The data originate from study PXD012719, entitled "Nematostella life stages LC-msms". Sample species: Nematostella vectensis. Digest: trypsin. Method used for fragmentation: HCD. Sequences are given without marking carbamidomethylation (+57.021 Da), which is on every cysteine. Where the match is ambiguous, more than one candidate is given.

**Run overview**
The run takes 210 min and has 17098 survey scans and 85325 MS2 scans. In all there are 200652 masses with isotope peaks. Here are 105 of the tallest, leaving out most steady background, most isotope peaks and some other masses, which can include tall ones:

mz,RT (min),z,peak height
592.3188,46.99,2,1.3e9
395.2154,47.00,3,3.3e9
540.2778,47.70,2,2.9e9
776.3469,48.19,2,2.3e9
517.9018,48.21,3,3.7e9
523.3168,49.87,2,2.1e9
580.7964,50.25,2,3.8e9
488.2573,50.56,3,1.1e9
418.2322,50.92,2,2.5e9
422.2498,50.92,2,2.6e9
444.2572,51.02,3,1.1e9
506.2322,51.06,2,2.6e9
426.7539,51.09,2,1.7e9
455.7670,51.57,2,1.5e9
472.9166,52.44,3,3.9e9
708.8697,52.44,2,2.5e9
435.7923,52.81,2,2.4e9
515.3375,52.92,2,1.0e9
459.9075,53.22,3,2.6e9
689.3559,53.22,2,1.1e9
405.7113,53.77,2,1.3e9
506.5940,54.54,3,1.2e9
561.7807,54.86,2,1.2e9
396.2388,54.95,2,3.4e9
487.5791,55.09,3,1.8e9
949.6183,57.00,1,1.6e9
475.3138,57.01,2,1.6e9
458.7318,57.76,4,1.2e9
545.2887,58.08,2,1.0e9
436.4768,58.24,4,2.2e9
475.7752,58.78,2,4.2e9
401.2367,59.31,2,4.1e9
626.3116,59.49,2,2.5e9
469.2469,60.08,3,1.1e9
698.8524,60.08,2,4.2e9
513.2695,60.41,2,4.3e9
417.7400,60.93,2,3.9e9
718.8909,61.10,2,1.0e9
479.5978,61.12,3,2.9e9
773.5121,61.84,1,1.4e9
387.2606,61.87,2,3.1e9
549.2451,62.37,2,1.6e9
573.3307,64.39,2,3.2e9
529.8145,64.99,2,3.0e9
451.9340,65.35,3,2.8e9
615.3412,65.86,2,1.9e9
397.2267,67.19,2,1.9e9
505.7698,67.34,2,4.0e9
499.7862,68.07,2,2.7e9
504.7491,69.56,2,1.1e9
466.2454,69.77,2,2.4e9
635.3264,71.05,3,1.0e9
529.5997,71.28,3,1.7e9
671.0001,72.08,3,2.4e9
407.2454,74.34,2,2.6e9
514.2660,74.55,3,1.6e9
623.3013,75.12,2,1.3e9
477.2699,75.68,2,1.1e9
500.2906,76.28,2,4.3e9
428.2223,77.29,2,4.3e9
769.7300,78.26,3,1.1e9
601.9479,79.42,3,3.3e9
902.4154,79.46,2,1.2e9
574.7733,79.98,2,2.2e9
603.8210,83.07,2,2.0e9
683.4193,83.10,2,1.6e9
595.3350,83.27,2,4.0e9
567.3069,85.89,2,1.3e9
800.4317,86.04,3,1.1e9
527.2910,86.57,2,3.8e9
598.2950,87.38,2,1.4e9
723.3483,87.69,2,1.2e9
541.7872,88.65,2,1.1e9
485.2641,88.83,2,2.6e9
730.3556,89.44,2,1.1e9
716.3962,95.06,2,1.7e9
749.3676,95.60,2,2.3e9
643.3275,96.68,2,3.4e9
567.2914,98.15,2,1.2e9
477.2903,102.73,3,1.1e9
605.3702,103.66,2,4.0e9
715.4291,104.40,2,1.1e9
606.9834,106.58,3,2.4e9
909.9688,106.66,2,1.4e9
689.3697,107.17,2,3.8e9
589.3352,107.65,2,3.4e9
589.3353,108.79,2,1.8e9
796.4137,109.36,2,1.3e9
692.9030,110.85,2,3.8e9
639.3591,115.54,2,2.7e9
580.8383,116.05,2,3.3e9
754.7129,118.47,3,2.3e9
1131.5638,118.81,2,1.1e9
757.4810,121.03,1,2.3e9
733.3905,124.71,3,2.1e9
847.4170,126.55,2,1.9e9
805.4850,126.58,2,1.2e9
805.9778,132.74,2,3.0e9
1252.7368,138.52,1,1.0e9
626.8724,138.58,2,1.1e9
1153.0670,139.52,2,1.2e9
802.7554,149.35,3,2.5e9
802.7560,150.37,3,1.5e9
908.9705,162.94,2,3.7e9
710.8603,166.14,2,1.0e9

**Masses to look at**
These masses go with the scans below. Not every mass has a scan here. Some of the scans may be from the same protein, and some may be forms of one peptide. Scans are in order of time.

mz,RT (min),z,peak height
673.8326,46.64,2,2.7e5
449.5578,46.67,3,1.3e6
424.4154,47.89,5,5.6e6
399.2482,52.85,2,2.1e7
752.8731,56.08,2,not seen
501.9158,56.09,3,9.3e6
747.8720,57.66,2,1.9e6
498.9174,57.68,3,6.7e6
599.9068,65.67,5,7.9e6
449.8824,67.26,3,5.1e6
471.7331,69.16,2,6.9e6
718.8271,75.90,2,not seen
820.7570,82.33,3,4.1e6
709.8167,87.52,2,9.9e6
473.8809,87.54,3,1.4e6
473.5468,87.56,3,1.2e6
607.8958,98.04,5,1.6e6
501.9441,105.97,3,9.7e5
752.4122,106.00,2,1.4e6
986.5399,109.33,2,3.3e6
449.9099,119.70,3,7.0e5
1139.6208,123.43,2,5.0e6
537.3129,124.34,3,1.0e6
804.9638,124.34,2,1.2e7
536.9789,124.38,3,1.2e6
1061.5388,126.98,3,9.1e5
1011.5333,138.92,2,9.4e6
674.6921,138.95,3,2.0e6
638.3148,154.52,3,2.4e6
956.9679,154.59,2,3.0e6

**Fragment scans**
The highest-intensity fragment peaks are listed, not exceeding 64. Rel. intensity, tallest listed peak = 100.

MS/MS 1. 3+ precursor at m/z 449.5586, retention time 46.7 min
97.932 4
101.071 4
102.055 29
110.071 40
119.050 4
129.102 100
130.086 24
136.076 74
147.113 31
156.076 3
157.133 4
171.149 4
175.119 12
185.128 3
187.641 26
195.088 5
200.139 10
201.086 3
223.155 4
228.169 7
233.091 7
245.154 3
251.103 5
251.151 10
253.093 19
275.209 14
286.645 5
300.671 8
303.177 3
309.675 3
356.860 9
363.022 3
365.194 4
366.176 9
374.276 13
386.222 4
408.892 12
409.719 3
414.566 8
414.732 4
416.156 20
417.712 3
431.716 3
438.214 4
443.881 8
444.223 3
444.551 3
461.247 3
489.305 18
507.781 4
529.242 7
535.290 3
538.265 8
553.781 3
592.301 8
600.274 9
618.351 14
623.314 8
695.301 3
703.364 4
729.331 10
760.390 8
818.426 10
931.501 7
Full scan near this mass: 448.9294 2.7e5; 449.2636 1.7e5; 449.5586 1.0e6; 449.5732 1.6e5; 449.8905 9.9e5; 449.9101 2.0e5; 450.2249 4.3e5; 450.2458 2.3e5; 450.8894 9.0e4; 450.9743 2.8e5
What each peak is: 129.102: y1-H2O, 136.076: Imm-Y, 110.071: Imm-H, 147.113: y1, 102.055: Imm-E, 187.641: y3++, 130.086: y1-NH3, 416.156: b3, 253.093: internal DH, 489.305: y4, 275.209: y2, 618.351: y5, 374.276: y3, 818.426: y7, 729.331: b6, 251.151: internal HL, 356.860: y9+++, 600.274: b5, 366.176: internal DHL, 592.301: y10++, 443.881: p-NH3+++, 300.671: y5-H2O++, 931.501: y8, 529.242: b4, 228.169: internal VK, 251.103: a2, 365.194: y6-H2O++, 157.133: internal LA-CO, 223.155: internal HL-CO, 201.086: internal AE, 309.675: y5++, 245.154: y4++, 409.719: y7++, 185.128: internal LA
Peptide candidates: {"YDHLAEEDVKK": "almost certain"}

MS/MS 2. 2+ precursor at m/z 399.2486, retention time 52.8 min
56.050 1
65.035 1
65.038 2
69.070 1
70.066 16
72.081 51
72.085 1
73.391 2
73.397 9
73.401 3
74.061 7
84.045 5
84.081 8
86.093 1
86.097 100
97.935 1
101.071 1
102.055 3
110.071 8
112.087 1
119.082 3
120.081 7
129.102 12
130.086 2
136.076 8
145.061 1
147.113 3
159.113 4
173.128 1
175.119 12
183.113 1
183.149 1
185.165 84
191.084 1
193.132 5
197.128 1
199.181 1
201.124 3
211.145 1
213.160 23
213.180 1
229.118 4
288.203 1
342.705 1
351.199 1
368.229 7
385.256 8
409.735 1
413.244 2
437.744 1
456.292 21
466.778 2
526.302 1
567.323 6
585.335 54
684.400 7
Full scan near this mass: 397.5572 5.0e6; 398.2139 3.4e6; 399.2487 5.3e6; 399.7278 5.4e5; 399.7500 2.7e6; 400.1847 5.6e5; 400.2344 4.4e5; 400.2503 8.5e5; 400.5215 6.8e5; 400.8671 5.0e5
What each peak is: 86.097: Imm-L/I, 185.165: a2, 585.335: y5, 72.081: Imm-V, 213.160: b2, 456.292: y4, 70.066: Imm-P, 175.119: y1, 385.256: y3, 684.400: y6, 368.229: y3-NH3, 567.323: y5-H2O, 84.045: Imm-E-H2O, 229.118: internal VE, 102.055: Imm-E, 201.124: internal VE-CO, 413.244: b4, 288.203: y2, 112.087: Imm-R-NH3, 183.149: internal PL-CO, 211.145: internal PL, 342.705: y6++
Peptide candidates: {"LVEAPLR": "almost certain"}

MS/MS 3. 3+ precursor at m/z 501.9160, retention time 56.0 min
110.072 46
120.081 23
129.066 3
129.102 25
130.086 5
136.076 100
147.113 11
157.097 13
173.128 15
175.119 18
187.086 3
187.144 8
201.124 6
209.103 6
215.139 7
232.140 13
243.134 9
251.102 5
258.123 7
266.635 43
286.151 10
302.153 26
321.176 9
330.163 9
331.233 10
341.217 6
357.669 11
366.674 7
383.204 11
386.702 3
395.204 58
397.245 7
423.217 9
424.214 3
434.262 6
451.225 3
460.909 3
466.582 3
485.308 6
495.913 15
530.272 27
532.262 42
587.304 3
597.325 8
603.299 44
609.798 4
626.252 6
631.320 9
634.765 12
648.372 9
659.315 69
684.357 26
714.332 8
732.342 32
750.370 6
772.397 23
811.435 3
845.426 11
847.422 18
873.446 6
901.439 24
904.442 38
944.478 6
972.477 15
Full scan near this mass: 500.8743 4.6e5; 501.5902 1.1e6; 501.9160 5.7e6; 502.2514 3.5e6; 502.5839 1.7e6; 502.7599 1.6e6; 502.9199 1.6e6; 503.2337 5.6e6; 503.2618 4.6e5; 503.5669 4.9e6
What each peak is: 136.076: Imm-Y, 659.315: b5, 395.204: y3, 110.072: Imm-H, 603.299: y5, 266.635: y4++, 532.262: y4, 732.342: y6, 530.272: b4, 302.153: y5++, 901.439: b7, 120.081: Imm-F, 772.397: b6, 175.119: y1, 495.913: p-H2O+++, 972.477: b8, 232.140: y2, 383.204: b3, 357.669: y6-H2O++, 845.426: y7, 286.151: b2, 423.217: y7++, 631.320: a5, 243.134: internal EL, 330.163: b5++, 714.332: y6-H2O, 366.674: y6++, 258.123: y4-NH3++, 215.139: internal EL-CO, 873.446: a7, 209.103: internal AH, 944.478: a8, 609.798: y10++, 386.702: b6++, 451.225: b7++
Peptide candidates: {"REPFELEAHYGR": "almost certain"}

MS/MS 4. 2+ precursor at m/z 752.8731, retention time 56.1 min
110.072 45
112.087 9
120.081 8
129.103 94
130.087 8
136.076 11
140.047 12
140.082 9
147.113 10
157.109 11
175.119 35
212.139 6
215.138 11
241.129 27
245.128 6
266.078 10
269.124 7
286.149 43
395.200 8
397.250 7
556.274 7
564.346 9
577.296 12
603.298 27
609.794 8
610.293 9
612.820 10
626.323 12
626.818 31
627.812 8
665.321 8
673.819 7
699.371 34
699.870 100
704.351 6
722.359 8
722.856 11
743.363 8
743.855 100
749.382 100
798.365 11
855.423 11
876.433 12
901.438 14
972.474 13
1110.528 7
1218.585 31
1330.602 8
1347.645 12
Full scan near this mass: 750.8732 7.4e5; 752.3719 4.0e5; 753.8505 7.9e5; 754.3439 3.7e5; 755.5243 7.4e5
What each peak is: 743.855: p-NH3++, 110.072: Imm-H, 286.149: b2, 175.119: y1, 1218.585: y10, 603.298: y5, 901.438: b7, 972.474: b8, 1347.645: y11, 157.109: y1-H2O, 136.076: Imm-Y, 112.087: Imm-R-NH3, 610.293: y10++ M+1, 743.363: p-H2O++, 120.081: Imm-F, 395.200: y3, 1330.602: y11-NH3, 609.794: y10++, 665.321: b11++, 269.124: b2-NH3
Peptide candidates: {"REPFELEAHYGR selected as M+1": "almost certain"}

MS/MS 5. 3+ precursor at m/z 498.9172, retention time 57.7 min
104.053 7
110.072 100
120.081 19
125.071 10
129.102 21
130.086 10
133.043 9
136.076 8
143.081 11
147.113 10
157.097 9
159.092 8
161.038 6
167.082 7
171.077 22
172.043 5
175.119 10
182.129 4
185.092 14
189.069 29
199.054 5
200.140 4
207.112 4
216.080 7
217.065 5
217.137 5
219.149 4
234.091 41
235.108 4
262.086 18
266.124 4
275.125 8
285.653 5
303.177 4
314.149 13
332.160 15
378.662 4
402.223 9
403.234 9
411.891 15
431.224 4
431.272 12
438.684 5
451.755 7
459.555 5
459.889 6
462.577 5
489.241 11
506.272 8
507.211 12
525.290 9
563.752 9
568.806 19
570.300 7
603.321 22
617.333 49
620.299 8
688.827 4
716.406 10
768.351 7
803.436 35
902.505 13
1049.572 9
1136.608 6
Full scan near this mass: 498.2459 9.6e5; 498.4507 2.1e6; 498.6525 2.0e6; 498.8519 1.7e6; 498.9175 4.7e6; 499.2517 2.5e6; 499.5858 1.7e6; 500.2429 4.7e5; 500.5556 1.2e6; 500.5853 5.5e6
What each peak is: 617.333: y11++, 234.091: a2, 803.436: y7, 603.321: y5, 568.806: y10++, 120.081: Imm-F, 262.086: b2, 332.160: internal PSF, 411.891: y11+++, 314.149: internal PSF-H2O, 902.505: y8, 431.272: y3, 175.119: y1, 716.406: y6, 1049.572: y9, 402.223: y7++, 133.043: a1, 525.290: y9++, 451.755: y8++, 1136.608: y10, 303.177: y2
Peptide candidates: {"CTPSFVSLGDKQR": "almost certain"}

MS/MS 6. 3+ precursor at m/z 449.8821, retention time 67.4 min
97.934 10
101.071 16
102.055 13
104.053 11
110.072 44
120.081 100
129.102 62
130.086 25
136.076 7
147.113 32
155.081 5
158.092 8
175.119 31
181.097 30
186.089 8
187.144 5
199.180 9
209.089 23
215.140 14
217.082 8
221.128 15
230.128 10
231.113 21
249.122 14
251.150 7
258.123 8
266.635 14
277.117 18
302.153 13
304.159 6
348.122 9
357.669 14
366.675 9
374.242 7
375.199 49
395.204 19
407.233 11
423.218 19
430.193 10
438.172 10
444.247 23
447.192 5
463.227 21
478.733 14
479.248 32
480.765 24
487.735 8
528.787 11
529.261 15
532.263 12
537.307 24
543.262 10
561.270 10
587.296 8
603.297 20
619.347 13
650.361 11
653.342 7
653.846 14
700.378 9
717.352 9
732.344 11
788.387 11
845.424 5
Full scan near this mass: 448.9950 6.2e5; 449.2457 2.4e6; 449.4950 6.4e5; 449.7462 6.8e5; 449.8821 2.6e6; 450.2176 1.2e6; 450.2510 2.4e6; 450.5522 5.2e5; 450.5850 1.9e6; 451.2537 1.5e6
Against scan 3, this peptide measures about 156.10 Da lighter. Shared peaks include scan 3's y4, y4++, y5, y5++, y6, y6++, y7 and y7++.
What each peak is: 120.081: Imm-F, 110.072: Imm-H, 175.119: y1, 209.089: b2-H2O, 603.297: y5, 395.204: y3, 423.218: y7++, 478.733: y8-H2O++, 357.669: y6-H2O++, 266.635: y4++, 302.153: y5++, 102.055: a1, 532.263: y4, 732.344: y6, 561.270: y9++, 366.675: y6++, 258.123: y4-NH3++, 158.092: y1-NH3, 487.735: y8++, 136.076: Imm-Y, 845.424: y7
Peptide candidates: {"EPFELEAHYGR": "almost certain"}

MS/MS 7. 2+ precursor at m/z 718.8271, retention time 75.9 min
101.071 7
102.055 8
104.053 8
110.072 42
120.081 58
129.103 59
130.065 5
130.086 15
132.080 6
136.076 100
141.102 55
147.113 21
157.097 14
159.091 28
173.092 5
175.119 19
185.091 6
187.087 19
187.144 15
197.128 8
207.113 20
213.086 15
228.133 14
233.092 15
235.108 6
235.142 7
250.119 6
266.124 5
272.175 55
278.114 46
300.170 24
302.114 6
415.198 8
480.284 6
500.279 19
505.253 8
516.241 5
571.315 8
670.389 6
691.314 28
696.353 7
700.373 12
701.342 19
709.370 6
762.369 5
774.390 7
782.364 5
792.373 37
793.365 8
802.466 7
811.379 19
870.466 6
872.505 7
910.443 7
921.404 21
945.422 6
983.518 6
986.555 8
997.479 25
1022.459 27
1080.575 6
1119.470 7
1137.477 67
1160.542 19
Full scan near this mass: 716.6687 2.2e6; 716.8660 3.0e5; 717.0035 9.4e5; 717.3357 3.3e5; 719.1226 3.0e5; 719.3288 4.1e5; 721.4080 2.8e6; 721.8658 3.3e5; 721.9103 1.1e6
What each peak is: 1137.477: y10, 272.175: a2, 792.373: y7, 159.091: Imm-W, 691.314: y6, 1022.459: y9, 300.170: b2, 921.404: y8, 175.119: y1, 102.055: Imm-E, 505.253: y4, 415.198: b3, 1119.470: y10-H2O, 516.241: b4
Peptide candidates: {"LWDTETGECLGR": "almost certain"}

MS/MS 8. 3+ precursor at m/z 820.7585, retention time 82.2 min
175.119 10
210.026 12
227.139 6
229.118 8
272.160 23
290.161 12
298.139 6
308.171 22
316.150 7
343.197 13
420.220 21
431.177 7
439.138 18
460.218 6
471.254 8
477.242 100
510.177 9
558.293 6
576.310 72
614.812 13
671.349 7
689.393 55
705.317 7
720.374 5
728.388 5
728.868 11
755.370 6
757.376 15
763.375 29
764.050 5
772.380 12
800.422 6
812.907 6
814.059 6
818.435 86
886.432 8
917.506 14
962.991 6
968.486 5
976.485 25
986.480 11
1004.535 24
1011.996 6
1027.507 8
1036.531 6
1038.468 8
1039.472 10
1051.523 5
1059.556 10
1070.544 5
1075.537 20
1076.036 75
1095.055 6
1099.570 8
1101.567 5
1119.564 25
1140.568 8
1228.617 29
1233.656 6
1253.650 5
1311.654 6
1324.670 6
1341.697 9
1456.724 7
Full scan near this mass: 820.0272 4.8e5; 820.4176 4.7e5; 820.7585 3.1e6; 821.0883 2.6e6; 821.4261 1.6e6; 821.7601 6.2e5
What each peak is: 477.242: y5, 818.435: y8, 576.310: y6, 689.393: y7, 763.375: b15-H2O++, 1228.617: b12, 1119.564: y11, 1004.535: y10, 272.160: b3, 420.220: y4, 917.506: y9, 343.197: b4, 614.812: b12++, 772.380: b15++, 728.868: b14++, 175.119: y1, 1341.697: b13, 886.432: b17++, 471.254: b5, 229.118: internal ID, 1099.570: b11, 316.150: internal IDS, 431.177: internal DSVE, 671.349: b13++, 1456.724: b14, 812.907: b16-H2O++, 1095.055: y21++, 298.139: internal IDS-H2O, 800.422: y8-H2O, 1324.670: b13-NH3, 558.293: b6, 460.218: y5-NH3, 728.388: b8
Peptide candidates: {"SALAQSGLKNEEIDSVEIVGGSTR": "almost certain"}

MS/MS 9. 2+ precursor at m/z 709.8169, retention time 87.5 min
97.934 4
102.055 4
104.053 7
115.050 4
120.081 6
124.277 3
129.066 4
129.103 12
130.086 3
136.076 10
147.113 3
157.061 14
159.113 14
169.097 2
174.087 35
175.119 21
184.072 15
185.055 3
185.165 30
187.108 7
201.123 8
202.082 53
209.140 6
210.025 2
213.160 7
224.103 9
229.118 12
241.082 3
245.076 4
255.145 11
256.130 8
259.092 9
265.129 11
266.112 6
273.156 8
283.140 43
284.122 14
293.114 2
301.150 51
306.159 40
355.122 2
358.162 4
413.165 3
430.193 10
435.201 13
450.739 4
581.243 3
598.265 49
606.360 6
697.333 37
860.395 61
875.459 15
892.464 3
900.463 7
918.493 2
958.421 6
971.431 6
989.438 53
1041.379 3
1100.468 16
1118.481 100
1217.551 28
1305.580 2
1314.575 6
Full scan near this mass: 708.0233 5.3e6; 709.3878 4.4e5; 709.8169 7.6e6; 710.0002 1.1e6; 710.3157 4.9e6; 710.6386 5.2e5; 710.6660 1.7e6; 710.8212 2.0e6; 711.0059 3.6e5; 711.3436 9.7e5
What each peak is: 1118.481: y8, 860.395: y6, 989.438: y7, 202.082: b2, 301.150: b3, 598.265: y4, 283.140: b3-H2O, 306.159: y2, 697.333: y5, 174.087: a2, 1217.551: y9, 175.119: y1, 1100.468: y8-H2O, 184.072: b2-H2O, 159.113: internal SV-CO, 284.122: b3-NH3, 435.201: y3, 229.118: internal VE, 430.193: b4, 136.076: Imm-Y, 259.092: internal EE, 201.123: internal VE-CO, 273.156: a3, 187.108: internal SV, 104.053: Imm-M, 971.431: y7-H2O, 102.055: Imm-E, 358.162: internal VEE, 413.165: b4-NH3, 185.055: b2-NH3, 241.082: internal EE-H2O, 581.243: y4-NH3, 169.097: internal SV-H2O, 293.114: internal EY
Peptide candidates: {"NSVEEYVYEMR": "almost certain"}

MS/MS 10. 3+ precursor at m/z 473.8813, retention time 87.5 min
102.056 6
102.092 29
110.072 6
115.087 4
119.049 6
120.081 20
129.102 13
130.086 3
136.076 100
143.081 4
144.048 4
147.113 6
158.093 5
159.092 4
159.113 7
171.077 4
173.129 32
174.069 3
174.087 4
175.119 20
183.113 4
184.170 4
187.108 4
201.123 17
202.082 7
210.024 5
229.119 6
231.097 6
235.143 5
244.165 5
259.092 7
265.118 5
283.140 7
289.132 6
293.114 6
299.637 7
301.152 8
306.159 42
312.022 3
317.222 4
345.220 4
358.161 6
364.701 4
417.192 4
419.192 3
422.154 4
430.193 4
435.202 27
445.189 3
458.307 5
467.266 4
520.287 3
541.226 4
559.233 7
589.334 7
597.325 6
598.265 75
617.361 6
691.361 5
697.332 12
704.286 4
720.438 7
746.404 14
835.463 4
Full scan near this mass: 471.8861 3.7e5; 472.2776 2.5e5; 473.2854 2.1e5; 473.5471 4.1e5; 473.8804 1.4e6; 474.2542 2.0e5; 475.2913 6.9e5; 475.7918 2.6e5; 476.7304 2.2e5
What each peak is: 136.076: Imm-Y, 598.265: y4, 306.159: y2, 435.202: y3, 175.119: y1, 201.123: internal VE-CO, 697.332: y5, 301.152: b3, 159.113: internal SV-CO, 202.082: b2, 283.140: b3-H2O, 559.233: b5, 259.092: internal EE, 299.637: y4++, 289.132: y2-NH3, 229.119: internal VE, 231.097: internal EE-CO, 293.114: internal EY, 358.161: internal VEE, 102.056: Imm-E, 158.093: y1-NH3, 265.118: internal EY-CO, 422.154: internal EEY, 430.193: b4, 704.286: b6-H2O, 174.087: a2, 541.226: b5-H2O, 417.192: y3-H2O, 187.108: internal SV
Peptide candidates: {"NSVEEYVYEMR selected as M+1": "almost certain"}

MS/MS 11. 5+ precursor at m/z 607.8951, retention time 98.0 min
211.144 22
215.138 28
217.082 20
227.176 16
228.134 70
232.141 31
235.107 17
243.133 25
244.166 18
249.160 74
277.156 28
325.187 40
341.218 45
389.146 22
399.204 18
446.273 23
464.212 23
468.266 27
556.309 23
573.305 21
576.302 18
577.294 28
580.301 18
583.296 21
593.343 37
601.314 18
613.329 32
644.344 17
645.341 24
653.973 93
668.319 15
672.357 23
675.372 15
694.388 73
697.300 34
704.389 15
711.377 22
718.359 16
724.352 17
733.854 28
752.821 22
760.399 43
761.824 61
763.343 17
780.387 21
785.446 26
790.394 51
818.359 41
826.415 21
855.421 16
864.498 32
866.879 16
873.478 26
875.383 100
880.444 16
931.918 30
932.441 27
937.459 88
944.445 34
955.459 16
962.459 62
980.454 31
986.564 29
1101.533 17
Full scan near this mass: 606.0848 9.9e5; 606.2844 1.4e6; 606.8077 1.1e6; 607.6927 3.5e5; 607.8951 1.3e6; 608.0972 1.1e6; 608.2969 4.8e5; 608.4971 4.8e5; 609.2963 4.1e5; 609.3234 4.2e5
What each peak is: 875.383: y14++, 653.973: y16+++, 937.459: y8-H2O, 962.459: b9, 761.824: y12++, 341.218: internal INI, 818.359: y13++, 325.187: internal PIN, 697.300: y11++, 944.445: b9-H2O, 980.454: y16++, 232.141: y2, 931.918: y15++, 468.266: y4, 645.341: b6, 711.377: y6, 752.821: y12-H2O++, 826.415: y7, 583.296: y5, 1101.533: y18++, 955.459: y8, 866.879: y14-NH3++
Peptide candidates: {"KLMSANTSEIPINIECFMEDKDVHGR selected as M+1": "almost certain"}

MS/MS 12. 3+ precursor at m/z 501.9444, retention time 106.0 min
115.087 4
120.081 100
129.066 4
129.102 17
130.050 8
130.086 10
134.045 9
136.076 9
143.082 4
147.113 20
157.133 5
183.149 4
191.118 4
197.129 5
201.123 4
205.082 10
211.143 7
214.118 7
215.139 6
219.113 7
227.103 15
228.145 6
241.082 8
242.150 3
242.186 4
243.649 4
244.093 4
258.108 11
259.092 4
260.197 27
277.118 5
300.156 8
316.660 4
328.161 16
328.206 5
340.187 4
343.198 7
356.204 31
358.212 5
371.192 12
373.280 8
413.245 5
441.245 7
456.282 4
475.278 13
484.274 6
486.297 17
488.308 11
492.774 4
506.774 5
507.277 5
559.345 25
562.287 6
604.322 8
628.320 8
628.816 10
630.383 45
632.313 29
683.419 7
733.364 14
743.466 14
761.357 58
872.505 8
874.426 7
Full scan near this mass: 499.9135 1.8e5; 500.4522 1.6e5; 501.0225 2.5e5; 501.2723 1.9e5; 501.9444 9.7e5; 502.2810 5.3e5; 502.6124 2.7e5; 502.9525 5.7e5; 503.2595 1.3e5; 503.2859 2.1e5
What each peak is: 120.081: Imm-F, 761.357: b6, 630.383: y6, 356.204: b3, 632.313: b5, 260.197: y2, 559.345: y5, 147.113: y1, 129.102: y1-H2O, 743.466: y7, 733.364: a6, 371.192: internal LAAD, 488.308: y4, 258.108: internal AAD, 130.086: y1-NH3, 300.156: internal ADL, 604.322: a5, 241.082: internal EE-H2O, 373.280: y3, 872.505: y8, 228.145: b2, 277.118: internal FE, 328.206: a3, 259.092: internal EE, 115.087: internal AA-CO, 242.186: y2-H2O, 143.082: internal AA, 316.660: b5++
Peptide candidates: {"RAQFEELAADLLK": "almost certain"}

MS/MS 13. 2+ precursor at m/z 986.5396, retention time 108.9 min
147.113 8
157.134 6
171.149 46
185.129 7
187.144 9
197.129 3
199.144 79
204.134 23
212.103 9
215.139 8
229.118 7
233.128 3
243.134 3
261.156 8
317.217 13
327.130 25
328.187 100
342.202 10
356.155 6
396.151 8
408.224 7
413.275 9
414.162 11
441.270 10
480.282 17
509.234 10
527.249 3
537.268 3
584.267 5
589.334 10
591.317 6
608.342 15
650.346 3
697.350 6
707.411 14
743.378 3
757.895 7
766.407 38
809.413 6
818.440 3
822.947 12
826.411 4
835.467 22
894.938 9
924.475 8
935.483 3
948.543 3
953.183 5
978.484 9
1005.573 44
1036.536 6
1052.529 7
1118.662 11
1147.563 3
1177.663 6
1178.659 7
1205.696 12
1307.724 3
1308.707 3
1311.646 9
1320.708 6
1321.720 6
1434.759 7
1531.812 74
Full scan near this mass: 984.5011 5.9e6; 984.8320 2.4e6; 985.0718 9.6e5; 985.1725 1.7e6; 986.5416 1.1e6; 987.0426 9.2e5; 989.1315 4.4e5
What each peak is: 328.187: b3, 199.144: b2, 1531.812: y14, 171.149: a2, 1005.573: y9, 766.407: y14++, 327.130: internal PND, 204.134: y2, 835.467: y7, 480.282: y4, 608.342: y5, 707.411: y6, 317.217: y3, 1205.696: y11, 822.947: y15++, 1118.662: y10, 414.162: internal PNDS, 342.202: internal VEL, 441.270: b4, 212.103: internal PN, 413.275: a4, 215.139: internal EL-CO, 147.113: y1, 757.895: y14-NH3++, 229.118: internal VE, 1434.759: y13, 591.317: y5-NH3, 1321.720: y12 M+1, 1320.708: y12, 584.267: internal PNDSIG, 527.249: internal PNDSI, 948.543: y8, 818.440: y7-NH3, 243.134: internal EL
Peptide candidates: {"VVELPNDSIGIQVQYLGK": "almost certain"}

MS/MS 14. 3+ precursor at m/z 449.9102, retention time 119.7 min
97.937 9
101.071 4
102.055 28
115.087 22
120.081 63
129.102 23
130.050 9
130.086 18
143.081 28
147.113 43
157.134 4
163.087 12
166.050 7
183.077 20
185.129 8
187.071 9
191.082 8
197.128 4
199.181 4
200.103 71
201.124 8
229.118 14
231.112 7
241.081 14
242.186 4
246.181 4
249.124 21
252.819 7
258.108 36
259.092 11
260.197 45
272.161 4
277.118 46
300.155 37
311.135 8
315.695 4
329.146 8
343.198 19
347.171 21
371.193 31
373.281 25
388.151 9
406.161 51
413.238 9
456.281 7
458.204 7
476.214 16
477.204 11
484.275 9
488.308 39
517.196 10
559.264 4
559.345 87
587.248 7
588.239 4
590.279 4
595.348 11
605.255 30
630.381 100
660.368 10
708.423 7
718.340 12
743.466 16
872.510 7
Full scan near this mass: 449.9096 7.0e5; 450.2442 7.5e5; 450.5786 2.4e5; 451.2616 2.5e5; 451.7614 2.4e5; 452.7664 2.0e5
Against scan 12, this peptide measures about 156.10 Da lighter. Shared peaks include that scan's y1, y2, y3, y4, y5, y6, y7 and y8. Shifted by that mass: that scan's b3 to 200.103 (b2 here), b5 to 476.214 (b4 here), b6 to 605.255 (b5 here).
What each peak is: 630.381: y6, 559.345: y5, 200.103: b2, 120.081: Imm-F, 406.161: internal FEE, 277.118: internal FE, 260.197: y2, 147.113: y1, 488.308: y4, 300.155: internal ADL, 258.108: internal AAD, 371.193: internal LAAD, 605.255: b5, 102.055: Imm-E, 143.081: internal AA, 373.281: y3, 129.102: y1-H2O, 115.087: internal AA-CO, 347.171: b3, 249.124: internal FE-CO, 183.077: b2-NH3, 130.086: y1-NH3, 476.214: b4, 743.466: y7, 241.081: internal EE-H2O, 229.118: internal DL, 718.340: b6, 259.092: internal EE, 388.151: internal FEE-H2O, 413.238: internal ADLL, 187.071: internal AD, 185.129: internal LA, 201.124: internal DL-CO, 872.510: y8, 587.248: b5-H2O, 458.204: b4-H2O, 315.695: y6++, 101.071: Imm-Q, 157.134: internal LA-CO, 242.186: y2-H2O
Peptide candidates: {"AQFEELAADLLK": "almost certain"}

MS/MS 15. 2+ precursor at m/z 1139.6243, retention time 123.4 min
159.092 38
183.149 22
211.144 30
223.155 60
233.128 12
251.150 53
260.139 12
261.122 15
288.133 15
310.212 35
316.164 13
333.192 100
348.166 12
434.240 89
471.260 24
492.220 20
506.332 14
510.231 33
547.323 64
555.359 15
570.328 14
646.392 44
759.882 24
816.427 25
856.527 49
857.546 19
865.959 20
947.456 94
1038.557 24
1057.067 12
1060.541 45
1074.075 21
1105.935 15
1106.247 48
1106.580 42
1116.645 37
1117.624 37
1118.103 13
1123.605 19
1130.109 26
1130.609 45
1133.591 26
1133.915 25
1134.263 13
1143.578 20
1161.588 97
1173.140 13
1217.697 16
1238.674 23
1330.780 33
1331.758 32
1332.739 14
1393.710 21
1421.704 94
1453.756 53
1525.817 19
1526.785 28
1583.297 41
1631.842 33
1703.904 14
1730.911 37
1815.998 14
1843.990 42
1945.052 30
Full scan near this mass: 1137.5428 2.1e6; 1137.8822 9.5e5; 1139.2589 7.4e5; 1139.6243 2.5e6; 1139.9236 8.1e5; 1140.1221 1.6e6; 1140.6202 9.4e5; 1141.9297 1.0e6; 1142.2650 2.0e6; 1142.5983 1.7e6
What each peak is: 333.192: y2, 1161.588: b10, 947.456: b8, 1421.704: b12, 434.240: y3, 547.323: y4, 856.527: y7, 1130.609: p-NH3++, 1060.541: b9, 646.392: y5, 1843.990: b16, 159.092: Imm-W, 1116.645: y9, 1730.911: b15, 310.212: internal PIV, 1631.842: b14, 1330.780: y11, 211.144: internal PI, 1945.052: b17, 1130.109: p-H2O++, 1133.591: a10, 816.427: b14++, 759.882: b13++, 471.260: internal PYPI, 183.149: internal PI-CO, 1393.710: a12, 865.959: b15++, 1143.578: b10-H2O, 1217.697: y10, 288.133: internal TW, 261.122: internal PY, 570.328: internal PYPIV, 1815.998: a16, 316.164: y2-NH3, 233.128: internal PY-CO, 1057.067: b18-H2O++, 260.139: internal TW-CO
Peptide candidates: {"VREFSVNDITPYPIVLTWK selected as M+1": "almost certain"}

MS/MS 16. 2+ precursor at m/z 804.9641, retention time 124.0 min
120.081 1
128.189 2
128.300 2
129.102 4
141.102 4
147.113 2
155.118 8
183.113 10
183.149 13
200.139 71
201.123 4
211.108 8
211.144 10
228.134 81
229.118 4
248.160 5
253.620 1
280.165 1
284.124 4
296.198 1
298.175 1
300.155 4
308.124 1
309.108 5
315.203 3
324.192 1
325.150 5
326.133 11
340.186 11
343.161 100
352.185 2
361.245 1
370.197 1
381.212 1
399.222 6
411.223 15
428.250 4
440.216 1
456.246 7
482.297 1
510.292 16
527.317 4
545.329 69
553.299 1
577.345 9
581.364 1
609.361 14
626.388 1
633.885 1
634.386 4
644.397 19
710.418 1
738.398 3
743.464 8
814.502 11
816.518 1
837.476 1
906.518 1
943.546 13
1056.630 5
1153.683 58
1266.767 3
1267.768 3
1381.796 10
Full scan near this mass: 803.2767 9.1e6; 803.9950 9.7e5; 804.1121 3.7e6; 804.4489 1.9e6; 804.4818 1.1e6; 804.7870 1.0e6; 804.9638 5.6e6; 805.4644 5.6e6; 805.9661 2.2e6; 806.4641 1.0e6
What each peak is: 343.161: b3, 228.134: b2, 200.139: a2, 545.329: y5, 1153.683: y11, 644.397: y6, 510.292: internal PIEAV, 411.223: internal PIEA, 609.361: internal PIEAVV, 943.546: y9, 183.149: internal LP-CO, 326.133: b3-NH3, 340.186: internal PIE, 814.502: y8, 1381.796: y13, 183.113: internal SL-H2O, 211.144: internal LP, 577.345: y11++, 211.108: b2-NH3, 743.464: y7, 456.246: b4, 399.222: internal EAVV, 325.150: b3-H2O, 248.160: y2, 1056.630: y10, 129.102: y1-H2O, 229.118: internal ID, 428.250: a4, 527.317: y5-H2O, 201.123: internal SL, 300.155: internal EAV, 1267.768: y12 M+1, 1266.767: y12, 147.113: y1, 298.175: internal PSL, 361.245: y3, 633.885: y12++, 280.165: internal PSL-H2O, 553.299: b5, 296.198: internal VVP, 626.388: y6-H2O
Peptide candidates: {"NIDLPIEAVVPSLTK": "almost certain"}

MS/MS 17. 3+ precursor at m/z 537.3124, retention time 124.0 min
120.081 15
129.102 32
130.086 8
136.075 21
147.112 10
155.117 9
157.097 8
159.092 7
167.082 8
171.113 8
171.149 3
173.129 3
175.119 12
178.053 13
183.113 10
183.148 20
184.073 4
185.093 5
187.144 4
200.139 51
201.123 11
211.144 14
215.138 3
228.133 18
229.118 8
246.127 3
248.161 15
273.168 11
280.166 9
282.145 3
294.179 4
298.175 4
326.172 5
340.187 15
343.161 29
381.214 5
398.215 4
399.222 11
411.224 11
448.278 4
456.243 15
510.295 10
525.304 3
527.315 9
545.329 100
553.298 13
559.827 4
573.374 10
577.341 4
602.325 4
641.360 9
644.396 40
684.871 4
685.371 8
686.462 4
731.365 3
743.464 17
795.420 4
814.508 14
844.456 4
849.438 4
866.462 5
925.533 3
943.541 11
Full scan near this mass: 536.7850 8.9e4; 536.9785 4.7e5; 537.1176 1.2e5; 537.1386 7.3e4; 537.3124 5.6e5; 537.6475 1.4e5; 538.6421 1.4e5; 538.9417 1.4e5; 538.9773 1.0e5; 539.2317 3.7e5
What each peak is: 545.329: y5, 200.139: a2, 644.396: y6, 129.102: y1-H2O, 343.161: b3, 183.148: internal LP-CO, 228.133: b2, 743.464: y7, 456.243: b4, 340.187: internal PIE, 248.161: y2, 814.508: y8, 211.144: internal LP, 553.298: b5, 943.541: y9, 399.222: internal EAVV, 273.168: y5++, 411.224: internal PIEA, 201.123: internal SL, 183.113: internal SL-H2O, 510.295: internal PIEAV, 147.112: y1, 280.166: internal PSL-H2O, 527.315: y5-H2O, 130.086: y1-NH3, 167.082: internal PS-H2O, 157.097: internal PS-CO, 229.118: internal ID, 171.113: internal AV, 185.093: internal PS, 866.462: b8, 326.172: internal DLP, 577.341: y11++, 448.278: y4, 795.420: b7, 298.175: internal PSL, 187.144: internal LT-CO, 849.438: b8-NH3, 215.138: internal LT, 925.533: y9-H2O, 173.129: internal SL-CO, 525.304: a5
Peptide candidates: {"NIDLPIEAVVPSLTK selected as M+1": "almost certain"}

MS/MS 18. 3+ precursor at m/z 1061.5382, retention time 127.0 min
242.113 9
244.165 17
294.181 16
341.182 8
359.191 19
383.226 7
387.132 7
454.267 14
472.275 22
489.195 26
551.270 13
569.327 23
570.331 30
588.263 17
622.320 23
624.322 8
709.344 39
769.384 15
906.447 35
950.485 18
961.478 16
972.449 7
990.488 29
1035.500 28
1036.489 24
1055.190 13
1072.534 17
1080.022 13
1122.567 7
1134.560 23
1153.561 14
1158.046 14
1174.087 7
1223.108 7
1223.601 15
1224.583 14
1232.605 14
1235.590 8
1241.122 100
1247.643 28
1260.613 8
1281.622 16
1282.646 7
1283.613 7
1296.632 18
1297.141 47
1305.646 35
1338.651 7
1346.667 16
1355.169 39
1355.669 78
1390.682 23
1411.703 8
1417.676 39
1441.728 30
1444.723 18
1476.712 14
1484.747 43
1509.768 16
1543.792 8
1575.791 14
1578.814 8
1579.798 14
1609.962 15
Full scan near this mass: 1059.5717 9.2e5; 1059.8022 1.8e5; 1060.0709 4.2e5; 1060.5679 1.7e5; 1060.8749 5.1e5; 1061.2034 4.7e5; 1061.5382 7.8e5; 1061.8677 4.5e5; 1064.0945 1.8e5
What each peak is: 1241.122: y21++, 1355.669: y23++ M+1, 1297.141: y22-NH3++, 1484.747: y26++, 1355.169: y23++, 1305.646: y22++, 906.447: y7, 1247.643: y10, 1035.500: y8, 1134.560: y9, 1390.682: y24++, 622.320: y5, 472.275: b5, 359.191: internal STAV, 1296.632: y22-H2O++, 294.181: y2, 1509.768: y12, 1346.667: y23-NH3++, 769.384: y6, 1232.605: y21-NH3++, 454.267: b5-H2O, 1055.190: p-NH3+++, 624.322: y10++, 383.226: b4-H2O
Peptide candidates: {"VLSTAVEPNLGGRDFDYVLVEHFAQEFK selected as M+2": "highly likely"}

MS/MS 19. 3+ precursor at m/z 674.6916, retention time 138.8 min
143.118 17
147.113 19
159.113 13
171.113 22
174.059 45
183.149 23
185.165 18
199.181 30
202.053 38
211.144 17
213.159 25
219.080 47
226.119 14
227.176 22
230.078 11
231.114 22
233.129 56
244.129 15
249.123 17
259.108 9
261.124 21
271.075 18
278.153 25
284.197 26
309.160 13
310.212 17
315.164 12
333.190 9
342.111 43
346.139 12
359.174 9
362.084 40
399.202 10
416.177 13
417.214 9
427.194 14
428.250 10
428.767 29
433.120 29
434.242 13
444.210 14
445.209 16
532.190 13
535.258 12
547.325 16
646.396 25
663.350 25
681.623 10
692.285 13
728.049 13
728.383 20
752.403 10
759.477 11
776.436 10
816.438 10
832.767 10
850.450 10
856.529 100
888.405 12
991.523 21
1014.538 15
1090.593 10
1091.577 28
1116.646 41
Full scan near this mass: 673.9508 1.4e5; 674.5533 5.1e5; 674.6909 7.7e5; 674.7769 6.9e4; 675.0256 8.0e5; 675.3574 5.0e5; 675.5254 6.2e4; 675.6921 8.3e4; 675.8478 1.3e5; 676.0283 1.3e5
What each peak is: 856.529: y7, 1116.646: y9, 428.767: y7++, 646.396: y5, 147.113: y1, 249.123: a2, 310.212: internal PIV, 445.209: b4-H2O, 547.325: y4, 444.210: internal NDIT, 692.285: b6, 416.177: internal SVND, 434.242: y3, 346.139: b3-H2O, 888.405: b8-H2O, 759.477: y6, 333.190: y2, 259.108: b2-H2O, 417.214: y3-NH3
Peptide candidates: {"EFSVNDITPYPIVLTWK": "almost certain"}

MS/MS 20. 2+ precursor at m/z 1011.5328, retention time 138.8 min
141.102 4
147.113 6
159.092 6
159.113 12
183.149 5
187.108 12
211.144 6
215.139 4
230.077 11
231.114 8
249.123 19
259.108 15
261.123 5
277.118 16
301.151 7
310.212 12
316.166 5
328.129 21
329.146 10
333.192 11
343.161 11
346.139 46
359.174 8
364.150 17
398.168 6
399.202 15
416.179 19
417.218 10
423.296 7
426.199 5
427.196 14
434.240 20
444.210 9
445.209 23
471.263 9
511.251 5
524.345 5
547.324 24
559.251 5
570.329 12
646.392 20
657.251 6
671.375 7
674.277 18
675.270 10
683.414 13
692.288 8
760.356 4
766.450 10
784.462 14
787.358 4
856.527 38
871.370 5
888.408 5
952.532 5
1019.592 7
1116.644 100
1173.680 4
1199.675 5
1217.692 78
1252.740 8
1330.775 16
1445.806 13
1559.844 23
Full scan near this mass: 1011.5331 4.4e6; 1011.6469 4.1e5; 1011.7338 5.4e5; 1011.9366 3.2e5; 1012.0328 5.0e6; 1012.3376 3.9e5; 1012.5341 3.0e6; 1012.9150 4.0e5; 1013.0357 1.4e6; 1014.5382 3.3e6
The same neutral mass as scan 19, in a different charge state and at about the same time. Recurring here: scan 19's b6, y1, y2, y3, y4, y5, y7 and y9.
What each peak is: 1116.644: y9, 1217.692: y10, 346.139: b3-H2O, 856.527: y7, 547.324: y4, 445.209: b4-H2O, 1559.844: y13, 434.240: y3, 646.392: y5, 249.123: a2, 416.179: internal SVND, 674.277: b6-H2O, 364.150: b3, 1330.775: y11, 277.118: b2, 259.108: b2-H2O, 1445.806: y12, 683.414: internal PYPIVL, 159.113: internal SV-CO, 187.108: internal SV, 570.329: internal PYPIV, 310.212: internal PIV, 343.161: internal NDI, 230.077: internal ND, 333.192: y2, 329.146: internal VND, 471.263: internal PYPI, 444.210: internal NDIT, 692.288: b6, 423.296: internal PIVL, 1019.592: y8, 301.151: internal SVN, 159.092: Imm-W, 211.144: internal PI, 147.113: y1, 1199.675: y10-H2O, 261.123: internal PY, 316.166: y2-NH3, 888.408: b8-H2O, 524.345: internal PIVLT, 559.251: b5-H2O, 183.149: internal PI-CO, 787.358: b7-H2O, 215.139: internal IT
Peptide candidates: {"EFSVNDITPYPIVLTWK": "almost certain"}

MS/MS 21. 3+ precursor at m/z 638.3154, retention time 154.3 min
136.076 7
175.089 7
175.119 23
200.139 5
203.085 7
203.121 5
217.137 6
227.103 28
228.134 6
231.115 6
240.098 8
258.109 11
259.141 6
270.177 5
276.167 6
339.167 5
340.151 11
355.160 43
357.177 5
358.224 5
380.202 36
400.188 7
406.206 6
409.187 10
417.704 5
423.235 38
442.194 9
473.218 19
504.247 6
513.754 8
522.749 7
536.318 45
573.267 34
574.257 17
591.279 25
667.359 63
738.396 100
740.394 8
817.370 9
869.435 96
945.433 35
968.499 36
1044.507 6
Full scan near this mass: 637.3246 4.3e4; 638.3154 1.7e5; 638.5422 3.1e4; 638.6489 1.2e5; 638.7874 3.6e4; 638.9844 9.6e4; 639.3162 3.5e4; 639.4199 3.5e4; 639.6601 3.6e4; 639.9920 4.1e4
What each peak is: 738.396: y6, 869.435: y7, 667.359: y5, 536.318: y4, 355.160: internal PEQ, 423.235: y3, 968.499: y8, 945.433: b8, 573.267: b5-H2O, 227.103: internal PE, 591.279: b5, 175.119: y1, 574.257: b5-NH3, 340.151: b3-NH3, 258.109: b2, 442.194: internal SPEQ, 817.370: b7, 240.098: b2-H2O, 175.089: internal MA-CO, 203.085: internal MA, 259.141: y2-NH3, 1044.507: b9, 504.247: b4, 406.206: y3-NH3, 276.167: y2, 228.134: internal QV, 231.115: internal VM, 339.167: b3-H2O, 200.139: internal QV-CO, 357.177: b3, 203.121: internal VM-CO
Peptide candidates: {"QEVFSPEQVMAMLFTR": "almost certain"}

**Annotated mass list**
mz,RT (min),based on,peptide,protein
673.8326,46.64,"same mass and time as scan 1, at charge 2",YDHLAEEDVKK,Uncharacterized protein (A7RFJ9)
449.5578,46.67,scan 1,YDHLAEEDVKK,Uncharacterized protein (A7RFJ9)
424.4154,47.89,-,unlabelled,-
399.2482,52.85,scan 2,LVEAPLR,Uncharacterized protein (A7RFJ9)
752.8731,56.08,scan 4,REPFELEAHYGR selected as M+1,Uncharacterized protein (A7RFJ9)
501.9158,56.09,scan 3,REPFELEAHYGR,Uncharacterized protein (A7RFJ9)
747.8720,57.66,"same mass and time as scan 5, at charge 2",CTPSFVSLGDKQR,Uncharacterized protein (A7RFJ9)
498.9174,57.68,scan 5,CTPSFVSLGDKQR,Uncharacterized protein (A7RFJ9)
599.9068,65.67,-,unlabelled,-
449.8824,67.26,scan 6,EPFELEAHYGR,Uncharacterized protein (A7RFJ9)
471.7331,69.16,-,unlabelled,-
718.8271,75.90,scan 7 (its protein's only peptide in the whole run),LWDTETGECLGR,Pre-mRNA-processing factor 17 (A7SBR1) (rests on one peptide)
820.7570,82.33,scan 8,SALAQSGLKNEEIDSVEIVGGSTR,Uncharacterized protein (A7RFJ9)
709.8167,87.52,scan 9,NSVEEYVYEMR,Uncharacterized protein (A7RFJ9)
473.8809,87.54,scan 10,NSVEEYVYEMR selected as M+1,Uncharacterized protein (A7RFJ9)
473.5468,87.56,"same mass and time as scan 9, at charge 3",NSVEEYVYEMR,Uncharacterized protein (A7RFJ9)
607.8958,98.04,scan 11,KLMSANTSEIPINIECFMEDKDVHGR selected as M+1,Uncharacterized protein (A7RFJ9)
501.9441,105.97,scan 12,RAQFEELAADLLK,Uncharacterized protein (A7RFJ9)
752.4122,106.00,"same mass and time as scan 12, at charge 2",RAQFEELAADLLK,Uncharacterized protein (A7RFJ9)
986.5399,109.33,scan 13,VVELPNDSIGIQVQYLGK,Uncharacterized protein (A7RFJ9)
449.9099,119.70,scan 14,AQFEELAADLLK,Uncharacterized protein (A7RFJ9)
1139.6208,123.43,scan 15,VREFSVNDITPYPIVLTWK selected as M+1,Uncharacterized protein (A7RFJ9)
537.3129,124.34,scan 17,NIDLPIEAVVPSLTK selected as M+1,Uncharacterized protein (A7RFJ9)
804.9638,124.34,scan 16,NIDLPIEAVVPSLTK,Uncharacterized protein (A7RFJ9)
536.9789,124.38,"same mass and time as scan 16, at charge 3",NIDLPIEAVVPSLTK,Uncharacterized protein (A7RFJ9)
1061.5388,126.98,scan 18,VLSTAVEPNLGGRDFDYVLVEHFAQEFK selected as M+2,Uncharacterized protein (A7RFJ9)
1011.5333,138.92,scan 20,EFSVNDITPYPIVLTWK,Uncharacterized protein (A7RFJ9)
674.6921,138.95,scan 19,EFSVNDITPYPIVLTWK,Uncharacterized protein (A7RFJ9)
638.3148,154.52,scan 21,QEVFSPEQVMAMLFTR,Uncharacterized protein (A7RFJ9)
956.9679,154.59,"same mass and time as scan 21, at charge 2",QEVFSPEQVMAMLFTR,Uncharacterized protein (A7RFJ9)

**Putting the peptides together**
- Scans 1, 2, 3, 4, 5, 6, 8, 9, 10, 11, 12, 13, 14, 15, 16, 17, 18, 19, 20 and 21: 16 peptides of Uncharacterized protein (NEMVEDRAFT_v1g233881, A7RFJ9). These scans cover residues 34-46, 91-124, 220-247, 273-298, 301-344, 387-405, 435-446, 582-596, 624-634 and 728-738 of its 843 residues.